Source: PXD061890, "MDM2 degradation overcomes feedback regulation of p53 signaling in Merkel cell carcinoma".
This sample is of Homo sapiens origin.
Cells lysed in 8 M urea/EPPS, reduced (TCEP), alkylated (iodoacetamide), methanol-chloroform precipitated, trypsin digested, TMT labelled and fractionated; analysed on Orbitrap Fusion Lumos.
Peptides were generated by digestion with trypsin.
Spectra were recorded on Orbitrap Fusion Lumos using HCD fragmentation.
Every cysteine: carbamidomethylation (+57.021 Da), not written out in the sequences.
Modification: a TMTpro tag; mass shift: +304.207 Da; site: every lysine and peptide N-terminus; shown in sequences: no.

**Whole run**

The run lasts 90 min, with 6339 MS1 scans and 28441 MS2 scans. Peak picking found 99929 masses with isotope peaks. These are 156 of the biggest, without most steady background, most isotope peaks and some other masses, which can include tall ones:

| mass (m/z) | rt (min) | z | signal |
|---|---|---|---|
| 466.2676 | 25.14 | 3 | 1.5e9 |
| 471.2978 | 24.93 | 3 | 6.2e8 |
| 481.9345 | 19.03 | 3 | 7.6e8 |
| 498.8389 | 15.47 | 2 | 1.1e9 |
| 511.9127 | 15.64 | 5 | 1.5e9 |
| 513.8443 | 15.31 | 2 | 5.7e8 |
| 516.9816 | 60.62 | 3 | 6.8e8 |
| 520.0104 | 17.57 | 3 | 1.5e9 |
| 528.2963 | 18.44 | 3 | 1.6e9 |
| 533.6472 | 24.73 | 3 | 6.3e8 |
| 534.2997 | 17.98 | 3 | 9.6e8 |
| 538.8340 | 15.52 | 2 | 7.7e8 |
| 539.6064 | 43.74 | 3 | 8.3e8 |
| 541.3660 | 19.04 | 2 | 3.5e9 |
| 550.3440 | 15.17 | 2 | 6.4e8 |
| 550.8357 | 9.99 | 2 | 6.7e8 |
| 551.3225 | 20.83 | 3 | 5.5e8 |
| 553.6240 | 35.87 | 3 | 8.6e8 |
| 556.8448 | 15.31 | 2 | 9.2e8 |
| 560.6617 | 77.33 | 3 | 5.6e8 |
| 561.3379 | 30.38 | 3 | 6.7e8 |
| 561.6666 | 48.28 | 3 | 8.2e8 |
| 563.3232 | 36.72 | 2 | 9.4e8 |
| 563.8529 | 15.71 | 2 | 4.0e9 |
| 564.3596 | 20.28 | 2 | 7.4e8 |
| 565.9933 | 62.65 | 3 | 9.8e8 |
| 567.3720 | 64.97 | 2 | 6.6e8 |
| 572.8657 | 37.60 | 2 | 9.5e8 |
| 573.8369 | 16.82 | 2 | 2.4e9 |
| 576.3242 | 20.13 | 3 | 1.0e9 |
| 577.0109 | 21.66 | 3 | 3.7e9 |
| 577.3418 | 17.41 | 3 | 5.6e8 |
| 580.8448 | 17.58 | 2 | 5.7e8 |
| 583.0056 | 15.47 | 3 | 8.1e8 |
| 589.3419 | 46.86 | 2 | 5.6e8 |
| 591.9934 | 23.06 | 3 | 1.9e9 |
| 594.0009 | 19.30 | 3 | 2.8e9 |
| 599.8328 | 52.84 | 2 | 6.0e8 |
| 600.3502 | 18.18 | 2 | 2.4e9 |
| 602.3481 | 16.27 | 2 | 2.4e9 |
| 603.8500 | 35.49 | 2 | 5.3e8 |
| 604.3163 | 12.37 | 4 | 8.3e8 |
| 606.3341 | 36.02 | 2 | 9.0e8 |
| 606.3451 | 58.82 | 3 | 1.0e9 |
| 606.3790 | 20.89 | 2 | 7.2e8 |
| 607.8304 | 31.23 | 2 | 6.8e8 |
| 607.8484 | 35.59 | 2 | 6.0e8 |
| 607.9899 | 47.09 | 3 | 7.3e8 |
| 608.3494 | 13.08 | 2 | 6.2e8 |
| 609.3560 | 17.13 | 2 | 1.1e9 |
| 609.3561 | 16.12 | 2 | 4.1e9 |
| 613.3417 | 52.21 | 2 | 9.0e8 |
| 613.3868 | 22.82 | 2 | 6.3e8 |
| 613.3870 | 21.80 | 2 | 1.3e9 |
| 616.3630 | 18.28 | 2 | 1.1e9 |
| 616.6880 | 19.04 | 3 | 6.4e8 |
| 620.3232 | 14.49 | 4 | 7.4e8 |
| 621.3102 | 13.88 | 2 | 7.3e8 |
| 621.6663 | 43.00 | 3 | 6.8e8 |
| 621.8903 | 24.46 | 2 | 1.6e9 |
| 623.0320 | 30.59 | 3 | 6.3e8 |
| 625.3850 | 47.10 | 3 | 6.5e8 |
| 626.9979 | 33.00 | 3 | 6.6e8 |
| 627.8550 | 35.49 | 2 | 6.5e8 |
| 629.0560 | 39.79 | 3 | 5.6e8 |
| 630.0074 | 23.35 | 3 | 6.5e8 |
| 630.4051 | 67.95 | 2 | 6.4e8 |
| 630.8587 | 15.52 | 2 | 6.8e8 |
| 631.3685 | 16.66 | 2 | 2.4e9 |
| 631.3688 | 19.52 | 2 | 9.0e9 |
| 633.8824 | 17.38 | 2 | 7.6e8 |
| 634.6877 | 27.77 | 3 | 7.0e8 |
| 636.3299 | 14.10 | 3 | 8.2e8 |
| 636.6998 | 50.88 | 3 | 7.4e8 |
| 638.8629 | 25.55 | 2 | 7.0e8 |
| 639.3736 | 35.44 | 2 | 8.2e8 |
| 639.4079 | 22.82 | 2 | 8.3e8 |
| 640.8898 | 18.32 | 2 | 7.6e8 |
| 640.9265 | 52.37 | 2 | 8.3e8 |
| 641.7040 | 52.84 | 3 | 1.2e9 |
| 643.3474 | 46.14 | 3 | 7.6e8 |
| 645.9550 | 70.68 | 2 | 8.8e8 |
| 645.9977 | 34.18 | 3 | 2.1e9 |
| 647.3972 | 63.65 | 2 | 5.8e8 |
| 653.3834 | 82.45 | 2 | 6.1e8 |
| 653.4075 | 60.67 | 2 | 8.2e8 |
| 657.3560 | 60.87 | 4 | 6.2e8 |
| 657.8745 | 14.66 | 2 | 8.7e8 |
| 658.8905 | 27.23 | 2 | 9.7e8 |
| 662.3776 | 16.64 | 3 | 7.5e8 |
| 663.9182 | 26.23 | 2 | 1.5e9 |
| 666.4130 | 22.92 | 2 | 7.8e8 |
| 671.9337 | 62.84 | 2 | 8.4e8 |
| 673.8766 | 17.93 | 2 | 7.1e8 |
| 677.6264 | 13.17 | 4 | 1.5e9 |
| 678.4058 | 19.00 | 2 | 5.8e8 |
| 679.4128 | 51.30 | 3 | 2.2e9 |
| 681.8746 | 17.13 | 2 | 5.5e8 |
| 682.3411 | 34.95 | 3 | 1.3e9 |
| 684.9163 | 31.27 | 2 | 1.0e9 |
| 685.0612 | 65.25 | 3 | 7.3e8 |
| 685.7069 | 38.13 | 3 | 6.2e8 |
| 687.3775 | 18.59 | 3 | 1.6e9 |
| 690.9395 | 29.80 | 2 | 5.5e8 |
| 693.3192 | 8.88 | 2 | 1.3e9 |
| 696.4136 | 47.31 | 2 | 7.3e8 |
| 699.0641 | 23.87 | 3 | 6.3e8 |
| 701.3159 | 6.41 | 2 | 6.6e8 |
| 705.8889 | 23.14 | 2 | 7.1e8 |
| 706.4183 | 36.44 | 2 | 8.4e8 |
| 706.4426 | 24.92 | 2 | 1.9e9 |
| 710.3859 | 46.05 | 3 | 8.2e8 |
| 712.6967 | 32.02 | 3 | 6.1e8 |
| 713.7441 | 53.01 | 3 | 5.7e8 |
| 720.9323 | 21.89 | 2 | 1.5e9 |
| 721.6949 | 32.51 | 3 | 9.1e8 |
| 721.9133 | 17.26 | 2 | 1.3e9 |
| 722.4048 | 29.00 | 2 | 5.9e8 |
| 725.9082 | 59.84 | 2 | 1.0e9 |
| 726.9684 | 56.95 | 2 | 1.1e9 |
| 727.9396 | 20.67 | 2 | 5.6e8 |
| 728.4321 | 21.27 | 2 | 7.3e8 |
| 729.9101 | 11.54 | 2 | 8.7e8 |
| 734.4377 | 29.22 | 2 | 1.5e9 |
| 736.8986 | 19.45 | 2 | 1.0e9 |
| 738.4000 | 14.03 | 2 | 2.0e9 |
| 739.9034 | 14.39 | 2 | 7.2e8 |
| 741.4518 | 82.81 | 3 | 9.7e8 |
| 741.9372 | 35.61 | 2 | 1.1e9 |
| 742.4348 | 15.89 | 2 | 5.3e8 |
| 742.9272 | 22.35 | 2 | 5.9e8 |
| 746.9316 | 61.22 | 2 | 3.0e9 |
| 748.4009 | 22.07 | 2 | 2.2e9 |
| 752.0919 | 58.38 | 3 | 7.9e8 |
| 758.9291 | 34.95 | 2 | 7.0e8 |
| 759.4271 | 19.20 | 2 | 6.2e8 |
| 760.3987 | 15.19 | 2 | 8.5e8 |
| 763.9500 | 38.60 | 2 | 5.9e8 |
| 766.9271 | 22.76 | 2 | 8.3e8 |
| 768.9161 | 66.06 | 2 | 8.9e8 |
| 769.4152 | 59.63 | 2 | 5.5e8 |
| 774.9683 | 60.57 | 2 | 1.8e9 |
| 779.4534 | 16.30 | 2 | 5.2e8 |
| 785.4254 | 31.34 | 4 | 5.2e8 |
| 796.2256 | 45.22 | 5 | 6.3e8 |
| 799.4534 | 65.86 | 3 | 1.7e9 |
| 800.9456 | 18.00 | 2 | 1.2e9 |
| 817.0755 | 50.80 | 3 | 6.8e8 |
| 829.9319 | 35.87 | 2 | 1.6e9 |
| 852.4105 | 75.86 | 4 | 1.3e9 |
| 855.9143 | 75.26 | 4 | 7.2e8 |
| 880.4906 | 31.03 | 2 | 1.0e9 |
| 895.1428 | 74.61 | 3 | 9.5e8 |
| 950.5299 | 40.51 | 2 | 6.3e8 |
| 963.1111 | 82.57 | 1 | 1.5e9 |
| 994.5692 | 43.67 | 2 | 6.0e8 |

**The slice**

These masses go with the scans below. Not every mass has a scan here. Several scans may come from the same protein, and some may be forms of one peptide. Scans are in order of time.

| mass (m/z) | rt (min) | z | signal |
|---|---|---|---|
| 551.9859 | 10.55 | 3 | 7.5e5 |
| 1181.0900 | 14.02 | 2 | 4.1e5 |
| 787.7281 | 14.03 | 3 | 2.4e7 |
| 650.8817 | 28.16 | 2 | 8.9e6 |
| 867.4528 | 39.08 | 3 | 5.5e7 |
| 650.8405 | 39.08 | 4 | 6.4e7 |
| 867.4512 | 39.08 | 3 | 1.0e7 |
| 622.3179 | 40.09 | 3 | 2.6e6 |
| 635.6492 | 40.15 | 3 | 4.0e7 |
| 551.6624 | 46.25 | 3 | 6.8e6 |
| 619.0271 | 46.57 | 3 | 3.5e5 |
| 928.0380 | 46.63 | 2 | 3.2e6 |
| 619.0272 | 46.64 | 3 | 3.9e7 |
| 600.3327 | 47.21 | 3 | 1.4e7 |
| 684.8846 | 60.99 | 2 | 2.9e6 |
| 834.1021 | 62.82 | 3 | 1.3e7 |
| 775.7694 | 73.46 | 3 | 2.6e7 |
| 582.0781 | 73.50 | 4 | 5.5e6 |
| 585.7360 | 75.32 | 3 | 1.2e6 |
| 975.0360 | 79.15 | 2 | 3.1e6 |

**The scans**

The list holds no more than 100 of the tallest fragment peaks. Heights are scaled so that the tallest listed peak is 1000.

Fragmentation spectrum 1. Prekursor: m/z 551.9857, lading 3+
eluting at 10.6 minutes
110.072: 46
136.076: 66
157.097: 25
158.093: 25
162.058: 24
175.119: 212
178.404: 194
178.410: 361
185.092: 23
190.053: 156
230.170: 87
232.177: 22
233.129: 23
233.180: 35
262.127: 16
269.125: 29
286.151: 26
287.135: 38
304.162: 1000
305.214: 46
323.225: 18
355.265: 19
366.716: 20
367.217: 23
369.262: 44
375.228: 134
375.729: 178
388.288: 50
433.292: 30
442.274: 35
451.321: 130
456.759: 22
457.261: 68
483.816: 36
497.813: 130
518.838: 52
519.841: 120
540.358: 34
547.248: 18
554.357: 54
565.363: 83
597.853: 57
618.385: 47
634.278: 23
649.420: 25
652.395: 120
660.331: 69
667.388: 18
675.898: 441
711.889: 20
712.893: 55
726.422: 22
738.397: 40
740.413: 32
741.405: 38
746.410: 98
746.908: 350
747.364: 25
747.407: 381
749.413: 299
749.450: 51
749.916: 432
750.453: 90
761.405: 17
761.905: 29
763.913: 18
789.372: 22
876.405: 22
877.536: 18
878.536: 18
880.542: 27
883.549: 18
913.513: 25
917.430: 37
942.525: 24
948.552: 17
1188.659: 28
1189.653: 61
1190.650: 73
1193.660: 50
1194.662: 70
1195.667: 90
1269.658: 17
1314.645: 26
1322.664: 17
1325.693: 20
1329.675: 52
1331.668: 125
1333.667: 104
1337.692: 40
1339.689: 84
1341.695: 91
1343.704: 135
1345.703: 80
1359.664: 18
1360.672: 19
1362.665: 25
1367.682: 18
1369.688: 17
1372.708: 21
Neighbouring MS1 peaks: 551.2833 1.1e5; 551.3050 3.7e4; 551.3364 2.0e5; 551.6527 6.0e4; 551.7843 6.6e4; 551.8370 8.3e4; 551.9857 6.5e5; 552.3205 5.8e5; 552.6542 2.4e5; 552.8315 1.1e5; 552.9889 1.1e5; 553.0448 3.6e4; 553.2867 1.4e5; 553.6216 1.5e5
Top candidate: KQELQDER
Match confidence: 0.99
Explained peaks:
y1: 175.12
y2: 304.16
y4: 547.25
y5: 660.33
y6: 789.37
y7: 917.43
b1^2+: 369.26
b2^2+: 433.29
b3^2+: 497.81
b4^2+: 554.36
b5^2+: 618.39
b6^2+: 675.90
b7^2+: 740.41
y1-NH3: 158.09
y2-H2O: 286.15
y2-NH3: 287.14
b6-NH3^2+: 667.39
whole tag: 305.21

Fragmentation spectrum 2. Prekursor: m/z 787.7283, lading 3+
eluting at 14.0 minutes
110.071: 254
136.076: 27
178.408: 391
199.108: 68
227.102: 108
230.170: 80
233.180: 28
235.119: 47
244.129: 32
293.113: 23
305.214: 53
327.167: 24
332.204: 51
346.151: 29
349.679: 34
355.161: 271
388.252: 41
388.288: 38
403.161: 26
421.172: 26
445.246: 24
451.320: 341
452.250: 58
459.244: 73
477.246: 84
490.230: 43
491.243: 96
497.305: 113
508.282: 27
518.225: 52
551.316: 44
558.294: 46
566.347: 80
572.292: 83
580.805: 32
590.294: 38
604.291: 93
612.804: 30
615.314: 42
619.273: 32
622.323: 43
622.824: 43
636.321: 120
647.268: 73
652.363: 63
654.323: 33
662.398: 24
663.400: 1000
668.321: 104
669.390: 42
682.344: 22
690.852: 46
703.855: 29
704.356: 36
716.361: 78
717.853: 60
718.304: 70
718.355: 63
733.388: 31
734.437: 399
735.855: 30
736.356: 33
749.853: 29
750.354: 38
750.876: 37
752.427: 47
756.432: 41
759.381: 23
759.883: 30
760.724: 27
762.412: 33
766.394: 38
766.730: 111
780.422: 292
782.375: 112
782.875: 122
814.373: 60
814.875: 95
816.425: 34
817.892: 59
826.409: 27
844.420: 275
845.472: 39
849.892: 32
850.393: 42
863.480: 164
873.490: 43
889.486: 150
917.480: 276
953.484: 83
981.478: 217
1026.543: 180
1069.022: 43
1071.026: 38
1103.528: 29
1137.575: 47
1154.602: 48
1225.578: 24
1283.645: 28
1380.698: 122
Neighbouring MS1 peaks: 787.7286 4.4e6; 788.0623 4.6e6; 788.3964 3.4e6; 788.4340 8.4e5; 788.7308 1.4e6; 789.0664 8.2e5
Top candidate: M[+15.9949]YTQHPEQYEAPDK
Match confidence: 0.99
Explained peaks:
y1: 451.32
y2: 566.35
y3: 663.40
y3^2+: 332.20
y4: 734.44
y5: 863.48
y6: 1026.54
y7: 1154.60
y8: 1283.65
y9: 1380.70
y9^2+: 690.85
y10^2+: 759.38
b1: 452.25
b2: 615.31
b3: 716.36
b4: 844.42
b5: 981.48
b5^2+: 491.24
b7^2+: 604.29
b8^2+: 668.32
b9^2+: 749.85
b10^2+: 814.37
b11^2+: 849.89
y5-H2O: 845.47
y7-NH3: 1137.58
y9-NH3^2+: 682.34
y10-NH3^2+: 750.88
b2-CH4SO: 551.32
b3-CH4SO: 652.36
b4-CH4SO: 780.42
b4-H2O: 826.41
b5-CH4SO: 917.48
a4: 816.43
a5: 953.48
prec-CH4SO^3+: 766.39
int(PE-CO): 199.11
int(PE): 227.10
int(HP): 235.12
int(YE): 293.11
int(PEQ): 355.16
int(EQY-H2O): 403.16
int(EQY): 421.17
int(PEQY): 518.23
int(PEQYE): 647.27
int(PEQYEA): 718.30
H immonium: 110.07
Y immonium: 136.08
whole tag: 305.21
b9^2+ M+1: 750.35
y10^2+ M+1: 759.88
b10^2+ M+1: 814.88
b11^2+ M+1: 850.39

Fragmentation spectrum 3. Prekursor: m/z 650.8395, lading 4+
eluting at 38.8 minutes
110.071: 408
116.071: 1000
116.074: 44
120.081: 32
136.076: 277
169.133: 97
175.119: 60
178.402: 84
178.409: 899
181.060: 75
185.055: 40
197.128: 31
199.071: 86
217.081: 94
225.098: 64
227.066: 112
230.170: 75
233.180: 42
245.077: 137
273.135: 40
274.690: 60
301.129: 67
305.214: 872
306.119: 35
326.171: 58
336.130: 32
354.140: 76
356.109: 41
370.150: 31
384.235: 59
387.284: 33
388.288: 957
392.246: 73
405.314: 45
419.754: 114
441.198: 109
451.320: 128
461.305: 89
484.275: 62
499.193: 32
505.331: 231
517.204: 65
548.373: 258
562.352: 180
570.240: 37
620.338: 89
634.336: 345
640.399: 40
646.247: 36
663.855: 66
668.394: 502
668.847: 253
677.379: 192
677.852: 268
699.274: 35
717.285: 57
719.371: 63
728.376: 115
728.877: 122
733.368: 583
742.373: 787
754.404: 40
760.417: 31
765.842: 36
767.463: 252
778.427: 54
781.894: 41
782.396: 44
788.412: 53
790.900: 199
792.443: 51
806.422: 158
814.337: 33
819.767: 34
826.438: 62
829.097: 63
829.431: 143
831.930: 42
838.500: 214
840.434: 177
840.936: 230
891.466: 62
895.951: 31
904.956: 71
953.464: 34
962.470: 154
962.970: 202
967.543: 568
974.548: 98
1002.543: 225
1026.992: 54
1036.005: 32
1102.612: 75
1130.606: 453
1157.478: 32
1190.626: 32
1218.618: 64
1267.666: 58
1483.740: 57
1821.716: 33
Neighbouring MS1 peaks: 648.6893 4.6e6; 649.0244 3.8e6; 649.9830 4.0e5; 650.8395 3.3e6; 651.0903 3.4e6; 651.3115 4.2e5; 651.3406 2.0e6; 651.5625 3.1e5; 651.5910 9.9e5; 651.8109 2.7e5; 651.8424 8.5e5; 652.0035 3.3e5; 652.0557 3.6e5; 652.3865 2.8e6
Top candidate: SLYVAEYHSEPVEDEKP
Match confidence: 0.99
Explained peaks:
y1: 116.07
y2: 548.37
y2^2+: 274.69
y4: 792.44
b1: 392.25
b2: 505.33
b3: 668.39
b4: 767.46
b5: 838.50
b6: 967.54
b7: 1130.61
b8: 1267.67
b8^2+: 634.34
b9^2+: 677.85
b10: 1483.74
b10^2+: 742.37
b11^2+: 790.90
b12^2+: 840.43
b13^2+: 904.96
b14^2+: 962.47
b15^2+: 1026.99
b16^3+: 829.10
y6-H2O: 1002.54
b9-H2O^2+: 668.85
b10-H2O^2+: 733.37
b11-H2O^2+: 781.89
b13-H2O^2+: 895.95
b14-H2O^2+: 953.46
a3: 640.40
a7: 1102.61
int(PV-CO): 169.13
int(PV): 197.13
int(SE-H2O): 199.07
int(SE): 217.08
int(HS): 225.10
int(ED-H2O): 227.07
int(ED): 245.08
int(YH-CO): 273.14
int(YH): 301.13
int(EPV): 326.17
int(HSE-H2O): 336.13
int(HSE): 354.14
int(PVED): 441.20
int(EYHS): 517.20
int(EK): 562.35
int(PVEDE): 570.24
int(DEK): 677.38
int(EDEK): 806.42
H immonium: 110.07
Y immonium: 136.08
whole tag: 305.21
b11-H2O^2+ M+1: 782.40
b16^3+ M+1: 829.43
b12^2+ M+1: 840.94
b14^2+ M+1: 962.97

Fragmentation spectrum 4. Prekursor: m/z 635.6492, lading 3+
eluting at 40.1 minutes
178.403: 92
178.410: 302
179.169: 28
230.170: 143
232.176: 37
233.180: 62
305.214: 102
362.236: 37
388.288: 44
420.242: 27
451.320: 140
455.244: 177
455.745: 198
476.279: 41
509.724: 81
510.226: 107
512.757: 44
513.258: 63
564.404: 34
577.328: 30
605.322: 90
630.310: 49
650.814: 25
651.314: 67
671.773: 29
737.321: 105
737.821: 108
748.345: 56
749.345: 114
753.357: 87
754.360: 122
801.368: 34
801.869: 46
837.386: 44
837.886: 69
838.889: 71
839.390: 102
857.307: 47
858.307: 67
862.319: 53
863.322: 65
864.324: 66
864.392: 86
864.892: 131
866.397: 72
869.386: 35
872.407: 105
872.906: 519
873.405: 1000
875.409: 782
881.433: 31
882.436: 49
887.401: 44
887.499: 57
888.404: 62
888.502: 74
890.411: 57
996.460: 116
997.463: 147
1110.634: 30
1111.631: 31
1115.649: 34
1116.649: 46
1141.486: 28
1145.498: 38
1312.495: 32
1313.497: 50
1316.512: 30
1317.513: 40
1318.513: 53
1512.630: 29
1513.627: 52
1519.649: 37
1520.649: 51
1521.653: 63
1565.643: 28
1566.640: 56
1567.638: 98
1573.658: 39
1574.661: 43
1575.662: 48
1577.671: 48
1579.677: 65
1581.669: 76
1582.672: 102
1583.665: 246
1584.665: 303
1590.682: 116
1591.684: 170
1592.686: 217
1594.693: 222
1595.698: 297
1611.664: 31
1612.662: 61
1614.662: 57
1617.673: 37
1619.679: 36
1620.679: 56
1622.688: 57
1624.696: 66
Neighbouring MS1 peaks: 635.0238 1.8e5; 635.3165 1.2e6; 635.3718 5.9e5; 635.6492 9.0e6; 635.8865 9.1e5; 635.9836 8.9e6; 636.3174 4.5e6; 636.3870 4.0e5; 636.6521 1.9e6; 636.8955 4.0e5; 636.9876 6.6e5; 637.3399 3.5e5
Top candidate: GNEFEDYCLK with a sodium ion in place of a proton (+21.982 Da) (unlocalised)
Match confidence: 0.40
Explained peaks:
y1: 451.32
y2: 564.40
y4: 887.50
y5^2+: 512.76
y7^2+: 650.81
b1: 362.24
b2: 476.28
b3: 605.32
b5: 881.43
a3: 577.33
whole tag: 305.21

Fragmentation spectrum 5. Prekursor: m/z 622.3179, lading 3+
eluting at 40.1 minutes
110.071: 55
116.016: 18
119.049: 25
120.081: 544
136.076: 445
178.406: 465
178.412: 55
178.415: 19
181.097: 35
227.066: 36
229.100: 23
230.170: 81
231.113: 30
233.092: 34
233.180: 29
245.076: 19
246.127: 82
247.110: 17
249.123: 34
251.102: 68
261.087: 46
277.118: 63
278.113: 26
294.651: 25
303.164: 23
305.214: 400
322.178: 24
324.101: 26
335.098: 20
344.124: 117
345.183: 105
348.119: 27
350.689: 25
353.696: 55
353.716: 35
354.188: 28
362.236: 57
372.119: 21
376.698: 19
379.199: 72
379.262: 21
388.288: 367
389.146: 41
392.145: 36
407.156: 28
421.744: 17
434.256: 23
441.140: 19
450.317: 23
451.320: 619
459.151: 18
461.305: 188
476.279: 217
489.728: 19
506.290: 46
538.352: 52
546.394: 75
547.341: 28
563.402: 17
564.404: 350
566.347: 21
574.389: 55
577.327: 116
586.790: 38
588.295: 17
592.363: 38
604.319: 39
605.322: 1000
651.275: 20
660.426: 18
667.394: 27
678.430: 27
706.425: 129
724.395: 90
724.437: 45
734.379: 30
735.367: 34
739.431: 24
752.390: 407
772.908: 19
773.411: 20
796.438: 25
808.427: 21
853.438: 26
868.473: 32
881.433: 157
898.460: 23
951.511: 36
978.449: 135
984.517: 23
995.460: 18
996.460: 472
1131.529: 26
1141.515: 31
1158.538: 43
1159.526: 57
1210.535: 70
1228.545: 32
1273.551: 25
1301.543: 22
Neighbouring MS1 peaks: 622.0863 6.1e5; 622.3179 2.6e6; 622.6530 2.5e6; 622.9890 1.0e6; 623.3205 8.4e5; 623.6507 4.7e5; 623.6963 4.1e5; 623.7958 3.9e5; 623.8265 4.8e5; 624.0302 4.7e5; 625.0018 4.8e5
Top candidate: not identified

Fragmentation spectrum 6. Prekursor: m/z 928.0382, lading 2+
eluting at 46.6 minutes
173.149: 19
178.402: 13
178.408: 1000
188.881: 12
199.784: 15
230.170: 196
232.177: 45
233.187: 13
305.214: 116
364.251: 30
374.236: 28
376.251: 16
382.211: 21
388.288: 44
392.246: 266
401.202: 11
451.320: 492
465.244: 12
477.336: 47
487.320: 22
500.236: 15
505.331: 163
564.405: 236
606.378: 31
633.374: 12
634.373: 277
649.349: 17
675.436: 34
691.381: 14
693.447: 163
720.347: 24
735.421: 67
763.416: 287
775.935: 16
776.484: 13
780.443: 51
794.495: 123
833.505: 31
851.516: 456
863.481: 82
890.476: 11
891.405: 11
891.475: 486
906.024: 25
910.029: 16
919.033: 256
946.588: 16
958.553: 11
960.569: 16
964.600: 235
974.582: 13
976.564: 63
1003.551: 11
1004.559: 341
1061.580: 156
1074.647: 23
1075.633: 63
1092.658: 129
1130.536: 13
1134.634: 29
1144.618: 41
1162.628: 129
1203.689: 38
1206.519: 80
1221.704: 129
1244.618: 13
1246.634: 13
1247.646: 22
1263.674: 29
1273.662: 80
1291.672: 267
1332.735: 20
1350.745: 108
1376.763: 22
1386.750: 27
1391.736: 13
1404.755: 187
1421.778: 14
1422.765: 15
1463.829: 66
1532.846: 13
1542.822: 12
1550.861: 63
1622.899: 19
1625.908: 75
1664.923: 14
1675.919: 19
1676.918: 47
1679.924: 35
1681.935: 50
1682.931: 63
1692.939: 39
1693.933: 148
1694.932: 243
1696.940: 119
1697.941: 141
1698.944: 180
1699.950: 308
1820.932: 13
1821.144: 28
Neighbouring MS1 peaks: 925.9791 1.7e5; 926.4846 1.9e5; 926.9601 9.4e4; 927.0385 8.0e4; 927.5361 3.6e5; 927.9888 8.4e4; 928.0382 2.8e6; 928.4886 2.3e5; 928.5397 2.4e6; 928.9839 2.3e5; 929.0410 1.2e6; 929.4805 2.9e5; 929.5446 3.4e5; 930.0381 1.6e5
Top candidate: SIEEQLGTEIK
Match confidence: 0.99
Explained peaks:
y1: 451.32
y2: 564.41
y3: 693.45
y4: 794.50
y5: 851.52
y6: 964.60
y7: 1092.66
y8: 1221.70
y9: 1350.75
y10: 1463.83
b1: 392.25
b2: 505.33
b3: 634.37
b4: 763.42
b5: 891.48
b6: 1004.56
b7: 1061.58
b8: 1162.63
b9: 1291.67
b10: 1404.76
y3-H2O: 675.44
y4-H2O: 776.48
y5-H2O: 833.51
y6-H2O: 946.59
y7-H2O: 1074.65
y7-NH3: 1075.63
y8-H2O: 1203.69
y9-H2O: 1332.74
b2-H2O: 487.32
b8-H2O: 1144.62
b9-H2O: 1273.66
b10-H2O: 1386.75
a1: 364.25
a2: 477.34
a3: 606.38
a4: 735.42
a5: 863.48
a6: 976.56
a8: 1134.63
a9: 1263.67
a10: 1376.76
prec-H2O^2+: 919.03
int(LGTE): 401.20
int(IEEQ): 500.24
whole tag: 305.21

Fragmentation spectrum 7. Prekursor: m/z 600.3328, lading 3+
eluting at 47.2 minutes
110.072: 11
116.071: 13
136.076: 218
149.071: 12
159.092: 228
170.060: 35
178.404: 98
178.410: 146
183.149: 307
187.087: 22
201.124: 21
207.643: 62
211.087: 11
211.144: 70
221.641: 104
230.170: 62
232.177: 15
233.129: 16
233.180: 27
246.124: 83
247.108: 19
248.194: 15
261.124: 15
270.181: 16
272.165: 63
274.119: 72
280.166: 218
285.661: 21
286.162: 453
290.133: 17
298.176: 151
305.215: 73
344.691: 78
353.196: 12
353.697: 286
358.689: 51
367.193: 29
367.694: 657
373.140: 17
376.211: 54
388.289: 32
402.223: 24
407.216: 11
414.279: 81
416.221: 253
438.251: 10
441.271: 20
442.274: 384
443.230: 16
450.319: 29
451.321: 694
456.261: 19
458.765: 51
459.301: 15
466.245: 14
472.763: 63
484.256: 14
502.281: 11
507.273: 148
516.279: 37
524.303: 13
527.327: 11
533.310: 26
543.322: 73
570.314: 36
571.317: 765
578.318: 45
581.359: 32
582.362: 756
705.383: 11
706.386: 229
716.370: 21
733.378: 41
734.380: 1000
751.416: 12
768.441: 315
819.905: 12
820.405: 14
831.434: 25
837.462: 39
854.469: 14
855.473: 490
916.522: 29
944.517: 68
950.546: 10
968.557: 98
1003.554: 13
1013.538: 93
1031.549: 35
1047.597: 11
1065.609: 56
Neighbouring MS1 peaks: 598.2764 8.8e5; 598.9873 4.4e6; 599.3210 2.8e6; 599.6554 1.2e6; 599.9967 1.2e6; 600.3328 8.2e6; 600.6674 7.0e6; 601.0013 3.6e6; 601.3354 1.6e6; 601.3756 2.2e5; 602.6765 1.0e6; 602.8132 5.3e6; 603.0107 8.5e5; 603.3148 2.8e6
Top candidate: HEYPLSWMK
Match confidence: 0.99
Explained peaks:
y1: 451.32
y2: 582.36
y3: 768.44
y4: 855.47
y5: 968.56
y6: 1065.61
y6^2+: 533.31
b1: 442.27
b1^2+: 221.64
b2: 571.32
b2^2+: 286.16
b3: 734.38
b3^2+: 367.69
b4: 831.43
b4^2+: 416.22
b5: 944.52
b5^2+: 472.76
b6: 1031.55
b6^2+: 516.28
y3-NH3: 751.42
y3-NH3^2+: 376.21
y4-H2O: 837.46
y5-H2O: 950.55
y6-H2O: 1047.60
y6-H2O^2+: 524.30
b3-H2O: 716.37
b3-H2O^2+: 358.69
b4-H2O^2+: 407.22
b6-H2O: 1013.54
b6-H2O^2+: 507.27
a1: 414.28
a2: 543.32
a3: 706.39
a5: 916.52
a6: 1003.55
int(PL-CO): 183.15
int(LS): 201.12
int(PL): 211.14
int(YP-CO): 233.13
int(SW-CO): 246.12
int(YP): 261.12
int(SW): 274.12
int(PLS-H2O): 280.17
int(PLS): 298.18
int(PLSW): 484.26
H immonium: 110.07
Y immonium: 136.08
W immonium: 159.09
whole tag: 305.22

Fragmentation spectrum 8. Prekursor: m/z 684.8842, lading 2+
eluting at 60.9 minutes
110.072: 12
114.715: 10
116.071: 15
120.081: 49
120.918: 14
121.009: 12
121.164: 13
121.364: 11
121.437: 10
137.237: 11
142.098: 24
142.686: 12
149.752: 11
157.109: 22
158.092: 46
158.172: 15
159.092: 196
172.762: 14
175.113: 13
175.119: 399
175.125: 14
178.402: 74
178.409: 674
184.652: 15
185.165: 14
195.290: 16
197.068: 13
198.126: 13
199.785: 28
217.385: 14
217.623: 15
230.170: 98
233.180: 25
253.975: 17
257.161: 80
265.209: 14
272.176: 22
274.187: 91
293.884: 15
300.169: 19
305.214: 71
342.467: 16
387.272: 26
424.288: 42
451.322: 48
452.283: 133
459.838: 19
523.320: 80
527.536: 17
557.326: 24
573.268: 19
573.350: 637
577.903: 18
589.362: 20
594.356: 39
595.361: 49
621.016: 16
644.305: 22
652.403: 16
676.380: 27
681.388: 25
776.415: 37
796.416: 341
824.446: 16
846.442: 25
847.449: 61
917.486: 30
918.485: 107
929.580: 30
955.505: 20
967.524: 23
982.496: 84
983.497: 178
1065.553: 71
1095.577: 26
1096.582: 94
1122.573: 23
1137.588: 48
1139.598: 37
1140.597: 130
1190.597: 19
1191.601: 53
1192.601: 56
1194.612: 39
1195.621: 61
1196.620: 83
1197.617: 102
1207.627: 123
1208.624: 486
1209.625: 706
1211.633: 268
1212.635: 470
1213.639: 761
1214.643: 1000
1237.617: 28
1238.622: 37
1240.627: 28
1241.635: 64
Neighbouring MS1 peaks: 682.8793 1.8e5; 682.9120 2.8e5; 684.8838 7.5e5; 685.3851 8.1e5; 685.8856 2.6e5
Top candidate: FAASDWLVR
Match confidence: 0.99
Explained peaks:
y1: 175.12
y2: 274.19
y3: 387.27
y4: 573.35
y7: 846.44
y8: 917.49
b1: 452.28
b2: 523.32
b3: 594.36
b4: 681.39
b5: 796.42
b6: 982.50
b7: 1095.58
y1-H2O: 157.11
y1-NH3: 158.09
y2-NH3: 257.16
a1: 424.29
F immonium: 120.08
W immonium: 159.09
whole tag: 305.21

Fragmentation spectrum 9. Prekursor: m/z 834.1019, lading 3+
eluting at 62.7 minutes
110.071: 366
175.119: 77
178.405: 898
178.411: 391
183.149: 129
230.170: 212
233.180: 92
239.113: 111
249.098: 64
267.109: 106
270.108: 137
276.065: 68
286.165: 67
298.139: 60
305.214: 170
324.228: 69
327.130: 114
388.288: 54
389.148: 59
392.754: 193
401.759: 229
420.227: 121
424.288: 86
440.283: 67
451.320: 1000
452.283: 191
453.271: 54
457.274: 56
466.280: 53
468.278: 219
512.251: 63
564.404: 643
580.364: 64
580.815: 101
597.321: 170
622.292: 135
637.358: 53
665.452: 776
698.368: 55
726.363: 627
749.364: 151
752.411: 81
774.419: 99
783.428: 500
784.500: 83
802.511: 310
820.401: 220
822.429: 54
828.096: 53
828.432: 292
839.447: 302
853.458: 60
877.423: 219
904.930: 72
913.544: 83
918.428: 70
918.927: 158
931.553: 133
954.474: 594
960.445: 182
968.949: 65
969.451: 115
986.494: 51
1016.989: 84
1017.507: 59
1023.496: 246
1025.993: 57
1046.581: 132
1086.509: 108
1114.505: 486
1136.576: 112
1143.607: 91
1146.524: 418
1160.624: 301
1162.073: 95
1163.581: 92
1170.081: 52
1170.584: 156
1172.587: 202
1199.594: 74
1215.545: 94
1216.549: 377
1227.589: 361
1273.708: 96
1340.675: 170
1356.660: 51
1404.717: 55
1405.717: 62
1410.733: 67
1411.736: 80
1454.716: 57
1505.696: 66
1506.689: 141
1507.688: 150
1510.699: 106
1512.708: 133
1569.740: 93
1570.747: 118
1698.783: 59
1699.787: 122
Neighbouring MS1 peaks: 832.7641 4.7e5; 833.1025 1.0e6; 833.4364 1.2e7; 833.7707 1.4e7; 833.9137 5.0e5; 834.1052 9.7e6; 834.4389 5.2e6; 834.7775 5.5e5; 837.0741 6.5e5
Top candidate: YEEIDCLINDEHTIK
Match confidence: 0.99
Explained peaks:
y1: 451.32
y2: 564.40
y3: 665.45
y4: 802.51
y4^2+: 401.76
y5: 931.55
y5^2+: 466.28
y6: 1046.58
y7: 1160.62
y7^2+: 580.82
y8: 1273.71
y8^2+: 637.36
b1: 468.28
b2: 597.32
b3: 726.36
b4: 839.45
b5: 954.47
b6: 1114.51
b7: 1227.59
b8: 1340.68
b9: 1454.72
b10: 1569.74
b11: 1698.78
b12^2+: 918.43
b13^2+: 968.95
y3-H2O^2+: 324.23
y4-H2O: 784.50
y4-H2O^2+: 392.75
y5-H2O: 913.54
y5-H2O^2+: 457.27
y7-NH3: 1143.61
y11-H2O^2+: 822.43
b13-NH3^2+: 960.45
a1: 440.28
a3: 698.37
a6: 1086.51
a7: 1199.59
prec-H2O^3+: 828.10
prec-NH3^3+: 828.43
int(HT): 239.11
int(EH-H2O): 249.10
int(EH): 267.11
int(DC): 276.07
int(IDC): 389.15
H immonium: 110.07
whole tag: 305.21
b13^2+ M+1: 969.45
b10 M+1: 1570.75

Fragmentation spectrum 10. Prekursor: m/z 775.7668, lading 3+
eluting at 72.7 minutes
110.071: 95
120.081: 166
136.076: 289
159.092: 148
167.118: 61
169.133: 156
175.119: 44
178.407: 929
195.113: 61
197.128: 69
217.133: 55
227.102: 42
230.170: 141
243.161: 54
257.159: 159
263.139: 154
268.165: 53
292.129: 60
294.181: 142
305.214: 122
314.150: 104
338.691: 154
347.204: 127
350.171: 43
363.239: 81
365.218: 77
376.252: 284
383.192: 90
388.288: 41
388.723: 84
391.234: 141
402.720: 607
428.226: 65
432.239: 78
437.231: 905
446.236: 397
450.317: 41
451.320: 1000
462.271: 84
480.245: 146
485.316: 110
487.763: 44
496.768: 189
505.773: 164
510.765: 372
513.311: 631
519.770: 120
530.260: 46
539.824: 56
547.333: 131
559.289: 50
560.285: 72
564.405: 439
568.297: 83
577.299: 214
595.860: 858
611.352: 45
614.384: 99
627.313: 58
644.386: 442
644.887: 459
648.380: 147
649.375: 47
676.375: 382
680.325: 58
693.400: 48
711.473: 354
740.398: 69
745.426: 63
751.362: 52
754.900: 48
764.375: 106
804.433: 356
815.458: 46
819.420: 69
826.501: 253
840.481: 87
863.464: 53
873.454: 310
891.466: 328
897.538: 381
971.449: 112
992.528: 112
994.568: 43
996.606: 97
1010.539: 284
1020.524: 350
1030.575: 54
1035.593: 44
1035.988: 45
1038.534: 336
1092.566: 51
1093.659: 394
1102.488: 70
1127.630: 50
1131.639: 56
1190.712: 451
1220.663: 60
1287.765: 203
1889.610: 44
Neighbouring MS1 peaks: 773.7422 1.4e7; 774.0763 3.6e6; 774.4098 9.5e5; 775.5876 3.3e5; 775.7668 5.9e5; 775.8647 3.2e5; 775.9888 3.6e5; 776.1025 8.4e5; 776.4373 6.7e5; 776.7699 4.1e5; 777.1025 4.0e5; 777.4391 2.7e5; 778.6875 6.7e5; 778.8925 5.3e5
Top candidate: AHYQSFPPPVADFIK
Match confidence: 0.99
Explained peaks:
y1: 451.32
y2: 564.41
y3: 711.47
y4: 826.50
y5: 897.54
y6: 996.61
y7: 1093.66
y7^2+: 547.33
y8: 1190.71
y8^2+: 595.86
y9: 1287.77
y9^2+: 644.39
b1: 376.25
b2: 513.31
b2^2+: 257.16
b3: 676.38
b3^2+: 338.69
b4: 804.43
b4^2+: 402.72
b5: 891.47
b5^2+: 446.24
b6: 1038.53
b6^2+: 519.77
b7^2+: 568.30
b5-H2O: 873.45
b5-H2O^2+: 437.23
b6-H2O: 1020.52
b6-H2O^2+: 510.77
b7-H2O^2+: 559.29
a2: 485.32
a3: 648.38
a6: 1010.54
int(PP-CO): 167.12
int(PV-CO): 169.13
int(PP): 195.11
int(PV): 197.13
int(PVA): 268.17
int(YQ): 292.13
int(PPV): 294.18
int(PPVA): 365.22
int(PVAD): 383.19
int(PPPV): 391.23
int(PPPVA): 462.27
int(PPVAD): 480.25
int(PVADF): 530.26
int(PPPVAD): 577.30
int(PPVADF): 627.31
H immonium: 110.07
F immonium: 120.08
Y immonium: 136.08
whole tag: 305.21
y9^2+ M+1: 644.89

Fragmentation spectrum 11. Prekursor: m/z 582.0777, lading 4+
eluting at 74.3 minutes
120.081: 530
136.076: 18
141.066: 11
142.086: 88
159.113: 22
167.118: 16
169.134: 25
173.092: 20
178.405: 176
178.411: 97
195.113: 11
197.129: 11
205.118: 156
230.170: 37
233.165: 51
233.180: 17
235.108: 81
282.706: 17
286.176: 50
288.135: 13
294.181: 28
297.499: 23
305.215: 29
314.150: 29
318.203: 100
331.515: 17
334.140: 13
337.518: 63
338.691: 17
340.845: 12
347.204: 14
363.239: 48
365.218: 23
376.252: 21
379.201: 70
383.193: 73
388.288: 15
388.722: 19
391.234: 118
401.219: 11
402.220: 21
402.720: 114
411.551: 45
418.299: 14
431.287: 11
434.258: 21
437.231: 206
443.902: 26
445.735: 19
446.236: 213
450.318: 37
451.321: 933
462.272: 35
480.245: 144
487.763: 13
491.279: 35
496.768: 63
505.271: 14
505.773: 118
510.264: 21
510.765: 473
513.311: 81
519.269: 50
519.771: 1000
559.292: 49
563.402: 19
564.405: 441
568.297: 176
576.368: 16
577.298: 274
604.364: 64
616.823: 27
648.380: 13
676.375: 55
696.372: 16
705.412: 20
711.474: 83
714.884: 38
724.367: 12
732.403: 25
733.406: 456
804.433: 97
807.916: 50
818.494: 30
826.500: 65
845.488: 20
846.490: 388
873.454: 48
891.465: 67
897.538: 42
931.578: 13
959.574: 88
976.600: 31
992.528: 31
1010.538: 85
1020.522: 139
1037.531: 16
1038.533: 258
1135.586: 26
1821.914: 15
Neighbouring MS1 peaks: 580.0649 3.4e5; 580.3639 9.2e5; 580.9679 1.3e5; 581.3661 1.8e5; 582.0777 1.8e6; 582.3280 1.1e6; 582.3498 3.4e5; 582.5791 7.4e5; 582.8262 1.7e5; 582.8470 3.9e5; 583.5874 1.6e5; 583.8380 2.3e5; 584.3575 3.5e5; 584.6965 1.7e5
Same neutral mass as scan 10, at another charge, but 2 min later. Shared peaks include that scan's b6, b6^2+, b7^2+, y1, y2, y3, y4 and y5.
Top candidate: AHYQSFPPPVADFIK
Match confidence: 0.99
Explained peaks:
y1: 451.32
y2: 564.41
y2^2+: 282.71
y3: 711.47
y4: 826.50
y5: 897.54
b1: 376.25
b2: 513.31
b3: 676.38
b3^2+: 338.69
b4: 804.43
b4^2+: 402.72
b5: 891.47
b5^2+: 446.24
b6: 1038.53
b6^2+: 519.77
b7: 1135.59
b7^2+: 568.30
b8^2+: 616.82
b10^2+: 714.88
b12^2+: 807.92
b5-H2O: 873.45
b5-H2O^2+: 437.23
b6-H2O: 1020.52
b6-H2O^2+: 510.77
b7-H2O^2+: 559.29
a3: 648.38
a6: 1010.54
int(PP-CO): 167.12
int(PV-CO): 169.13
int(PP): 195.11
int(PV): 197.13
int(SF): 235.11
int(PPV): 294.18
int(ADF): 334.14
int(PPVA): 365.22
int(PVAD): 383.19
int(PPPV): 391.23
int(PPPVA): 462.27
int(PPVAD): 480.25
int(PPPVAD): 577.30
F immonium: 120.08
Y immonium: 136.08
whole tag: 305.22

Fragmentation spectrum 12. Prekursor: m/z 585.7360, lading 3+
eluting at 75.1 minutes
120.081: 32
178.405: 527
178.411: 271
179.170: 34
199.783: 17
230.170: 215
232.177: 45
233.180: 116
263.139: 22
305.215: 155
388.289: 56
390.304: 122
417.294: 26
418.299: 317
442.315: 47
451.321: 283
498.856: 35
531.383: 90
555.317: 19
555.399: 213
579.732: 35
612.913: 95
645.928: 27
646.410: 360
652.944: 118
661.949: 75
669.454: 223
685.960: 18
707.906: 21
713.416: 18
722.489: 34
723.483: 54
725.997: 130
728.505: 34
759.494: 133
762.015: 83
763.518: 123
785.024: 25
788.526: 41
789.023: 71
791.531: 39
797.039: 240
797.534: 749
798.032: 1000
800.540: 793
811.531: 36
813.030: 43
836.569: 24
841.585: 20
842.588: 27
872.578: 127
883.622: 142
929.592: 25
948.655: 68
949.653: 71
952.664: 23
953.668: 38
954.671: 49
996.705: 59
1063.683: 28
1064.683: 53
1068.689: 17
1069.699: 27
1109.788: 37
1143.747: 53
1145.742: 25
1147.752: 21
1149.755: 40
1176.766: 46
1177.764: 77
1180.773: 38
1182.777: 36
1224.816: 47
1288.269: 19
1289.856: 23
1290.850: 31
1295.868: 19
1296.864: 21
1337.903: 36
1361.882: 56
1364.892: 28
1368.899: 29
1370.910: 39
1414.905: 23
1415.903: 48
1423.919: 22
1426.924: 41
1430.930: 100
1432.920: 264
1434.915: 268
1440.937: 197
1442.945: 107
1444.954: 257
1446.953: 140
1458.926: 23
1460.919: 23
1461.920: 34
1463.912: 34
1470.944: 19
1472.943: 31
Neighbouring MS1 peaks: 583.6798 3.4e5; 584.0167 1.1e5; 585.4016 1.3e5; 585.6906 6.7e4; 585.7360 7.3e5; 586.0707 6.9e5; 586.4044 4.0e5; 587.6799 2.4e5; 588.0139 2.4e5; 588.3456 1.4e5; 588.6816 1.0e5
Top candidate: ILDLIKK
Match confidence: 0.50
Also possible: LIDLLKK, probability 0.50
Leucine and isoleucine cannot be told apart here.
Explained peaks, taking the likeliest candidate:
y1: 451.32
y2: 883.62
y2^2+: 442.32
y3: 996.71
y3^2+: 498.86
y4: 1109.79
y4^2+: 555.40
y5: 1224.82
y5^2+: 612.91
y6: 1337.90
y6^2+: 669.45
b1: 418.30
b2: 531.38
b3: 646.41
b4: 759.49
b5: 872.58
b6^2+: 652.94
a1: 390.30
prec-H2O^3+: 579.73
whole tag: 305.22

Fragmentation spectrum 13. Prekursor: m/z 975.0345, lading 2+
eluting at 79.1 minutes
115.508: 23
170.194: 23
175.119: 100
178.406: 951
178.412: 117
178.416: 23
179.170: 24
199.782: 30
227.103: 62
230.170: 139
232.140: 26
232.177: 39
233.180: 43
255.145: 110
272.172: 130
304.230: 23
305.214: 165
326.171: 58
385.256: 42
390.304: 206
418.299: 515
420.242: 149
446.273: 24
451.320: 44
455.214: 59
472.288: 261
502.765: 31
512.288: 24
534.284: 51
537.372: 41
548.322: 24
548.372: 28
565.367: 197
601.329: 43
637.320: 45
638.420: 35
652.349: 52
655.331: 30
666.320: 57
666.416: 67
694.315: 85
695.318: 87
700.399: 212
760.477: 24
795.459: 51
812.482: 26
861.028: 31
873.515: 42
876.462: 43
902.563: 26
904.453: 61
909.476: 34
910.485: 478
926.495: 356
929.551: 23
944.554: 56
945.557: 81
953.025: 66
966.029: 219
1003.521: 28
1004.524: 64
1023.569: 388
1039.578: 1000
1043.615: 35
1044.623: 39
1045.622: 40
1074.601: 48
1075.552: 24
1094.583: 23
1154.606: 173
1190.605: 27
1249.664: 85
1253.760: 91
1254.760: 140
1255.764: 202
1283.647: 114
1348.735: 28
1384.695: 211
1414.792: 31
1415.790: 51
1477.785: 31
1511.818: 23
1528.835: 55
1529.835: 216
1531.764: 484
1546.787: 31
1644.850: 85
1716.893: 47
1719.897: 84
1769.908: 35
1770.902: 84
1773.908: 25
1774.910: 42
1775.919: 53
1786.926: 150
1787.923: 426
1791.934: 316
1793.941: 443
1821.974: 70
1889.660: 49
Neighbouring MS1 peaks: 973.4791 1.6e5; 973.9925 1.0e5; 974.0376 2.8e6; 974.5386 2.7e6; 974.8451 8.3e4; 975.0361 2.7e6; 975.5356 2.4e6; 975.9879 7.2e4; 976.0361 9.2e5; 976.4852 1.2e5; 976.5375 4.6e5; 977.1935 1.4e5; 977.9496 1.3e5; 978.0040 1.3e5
Top candidate: IFTEDLPEVESLPR
Match confidence: 0.99
Explained peaks:
y1: 175.12
y2: 272.17
y3: 385.26
y4: 472.29
y5: 601.33
y6: 700.40
y8: 926.50
y9: 1039.58
y10: 1154.61
y11: 1283.65
y12: 1384.70
y13: 1531.76
b1: 418.30
b2: 565.37
b3: 666.42
b4: 795.46
b5: 910.49
b6: 1023.57
b8: 1249.66
b9: 1348.74
b10: 1477.79
y2-NH3: 255.15
y8-NH3: 909.48
b11-H2O: 1546.79
a1: 390.30
a2: 537.37
a3: 638.42
prec-H2O^2+: 966.03
int(PE): 227.10
int(DLP): 326.17
int(EDLP): 455.21
int(PEVESL): 655.33
whole tag: 305.21

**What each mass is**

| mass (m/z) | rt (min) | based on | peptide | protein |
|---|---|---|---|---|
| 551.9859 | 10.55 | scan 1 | KQELQDER | ROCK2 |
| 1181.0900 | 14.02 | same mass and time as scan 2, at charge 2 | M[+15.9949]YTQHPEQYEAPDK | TNPO2 |
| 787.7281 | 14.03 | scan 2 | M[+15.9949]YTQHPEQYEAPDK | TNPO2 |
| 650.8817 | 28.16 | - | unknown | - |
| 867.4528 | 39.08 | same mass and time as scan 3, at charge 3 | SLYVAEYHSEPVEDEKP | DDX6 |
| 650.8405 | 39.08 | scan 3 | SLYVAEYHSEPVEDEKP | DDX6 |
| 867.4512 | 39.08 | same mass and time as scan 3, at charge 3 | SLYVAEYHSEPVEDEKP | DDX6 |
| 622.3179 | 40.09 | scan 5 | unknown | - |
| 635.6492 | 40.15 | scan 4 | GNEFEDYCLK with a sodium ion in place of a proton (+21.982 Da) (unlocalised) (only a guess) | DDX6, if the peptide is right |
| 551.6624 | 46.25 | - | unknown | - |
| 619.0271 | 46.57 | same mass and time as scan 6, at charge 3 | SIEEQLGTEIK | DDX6 |
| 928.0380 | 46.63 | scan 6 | SIEEQLGTEIK | DDX6 |
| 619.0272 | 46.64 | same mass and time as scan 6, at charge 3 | SIEEQLGTEIK | DDX6 |
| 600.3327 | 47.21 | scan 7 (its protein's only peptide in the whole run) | HEYPLSWMK | SIRT2 (rests on one peptide) |
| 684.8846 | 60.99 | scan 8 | FAASDWLVR | GLCE |
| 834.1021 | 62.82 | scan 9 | YEEIDCLINDEHTIK | GLCE |
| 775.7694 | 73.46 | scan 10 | AHYQSFPPPVADFIK | TNPO2 |
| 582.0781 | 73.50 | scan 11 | AHYQSFPPPVADFIK | TNPO2 |
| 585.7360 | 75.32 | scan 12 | ILDLIKK (I or L uncertain) | DDX6 (or a close relative) |
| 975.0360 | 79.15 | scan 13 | IFTEDLPEVESLPR | VPS39 |

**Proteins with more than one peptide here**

- Scans 2, 10 and 11: 2 peptides of Transportin-2 (TNPO2, O14787). These scans cover residues 76-90 and 622-635 of its 897 residues.
- Scans 3, 6 and 12: 3 peptides of Probable ATP-dependent RNA helicase DDX6 (DDX6, P26196). These scans cover residues 226-232, 448-458 and 467-483 of its 483 residues. 1 of the peptides could also come from a close relative. Scan 4 may belong here too.
- Scans 8 and 9: 2 peptides of D-glucuronyl C5-epimerase (GLCE, O94923). These scans cover residues 104-118 and 406-414 of its 617 residues.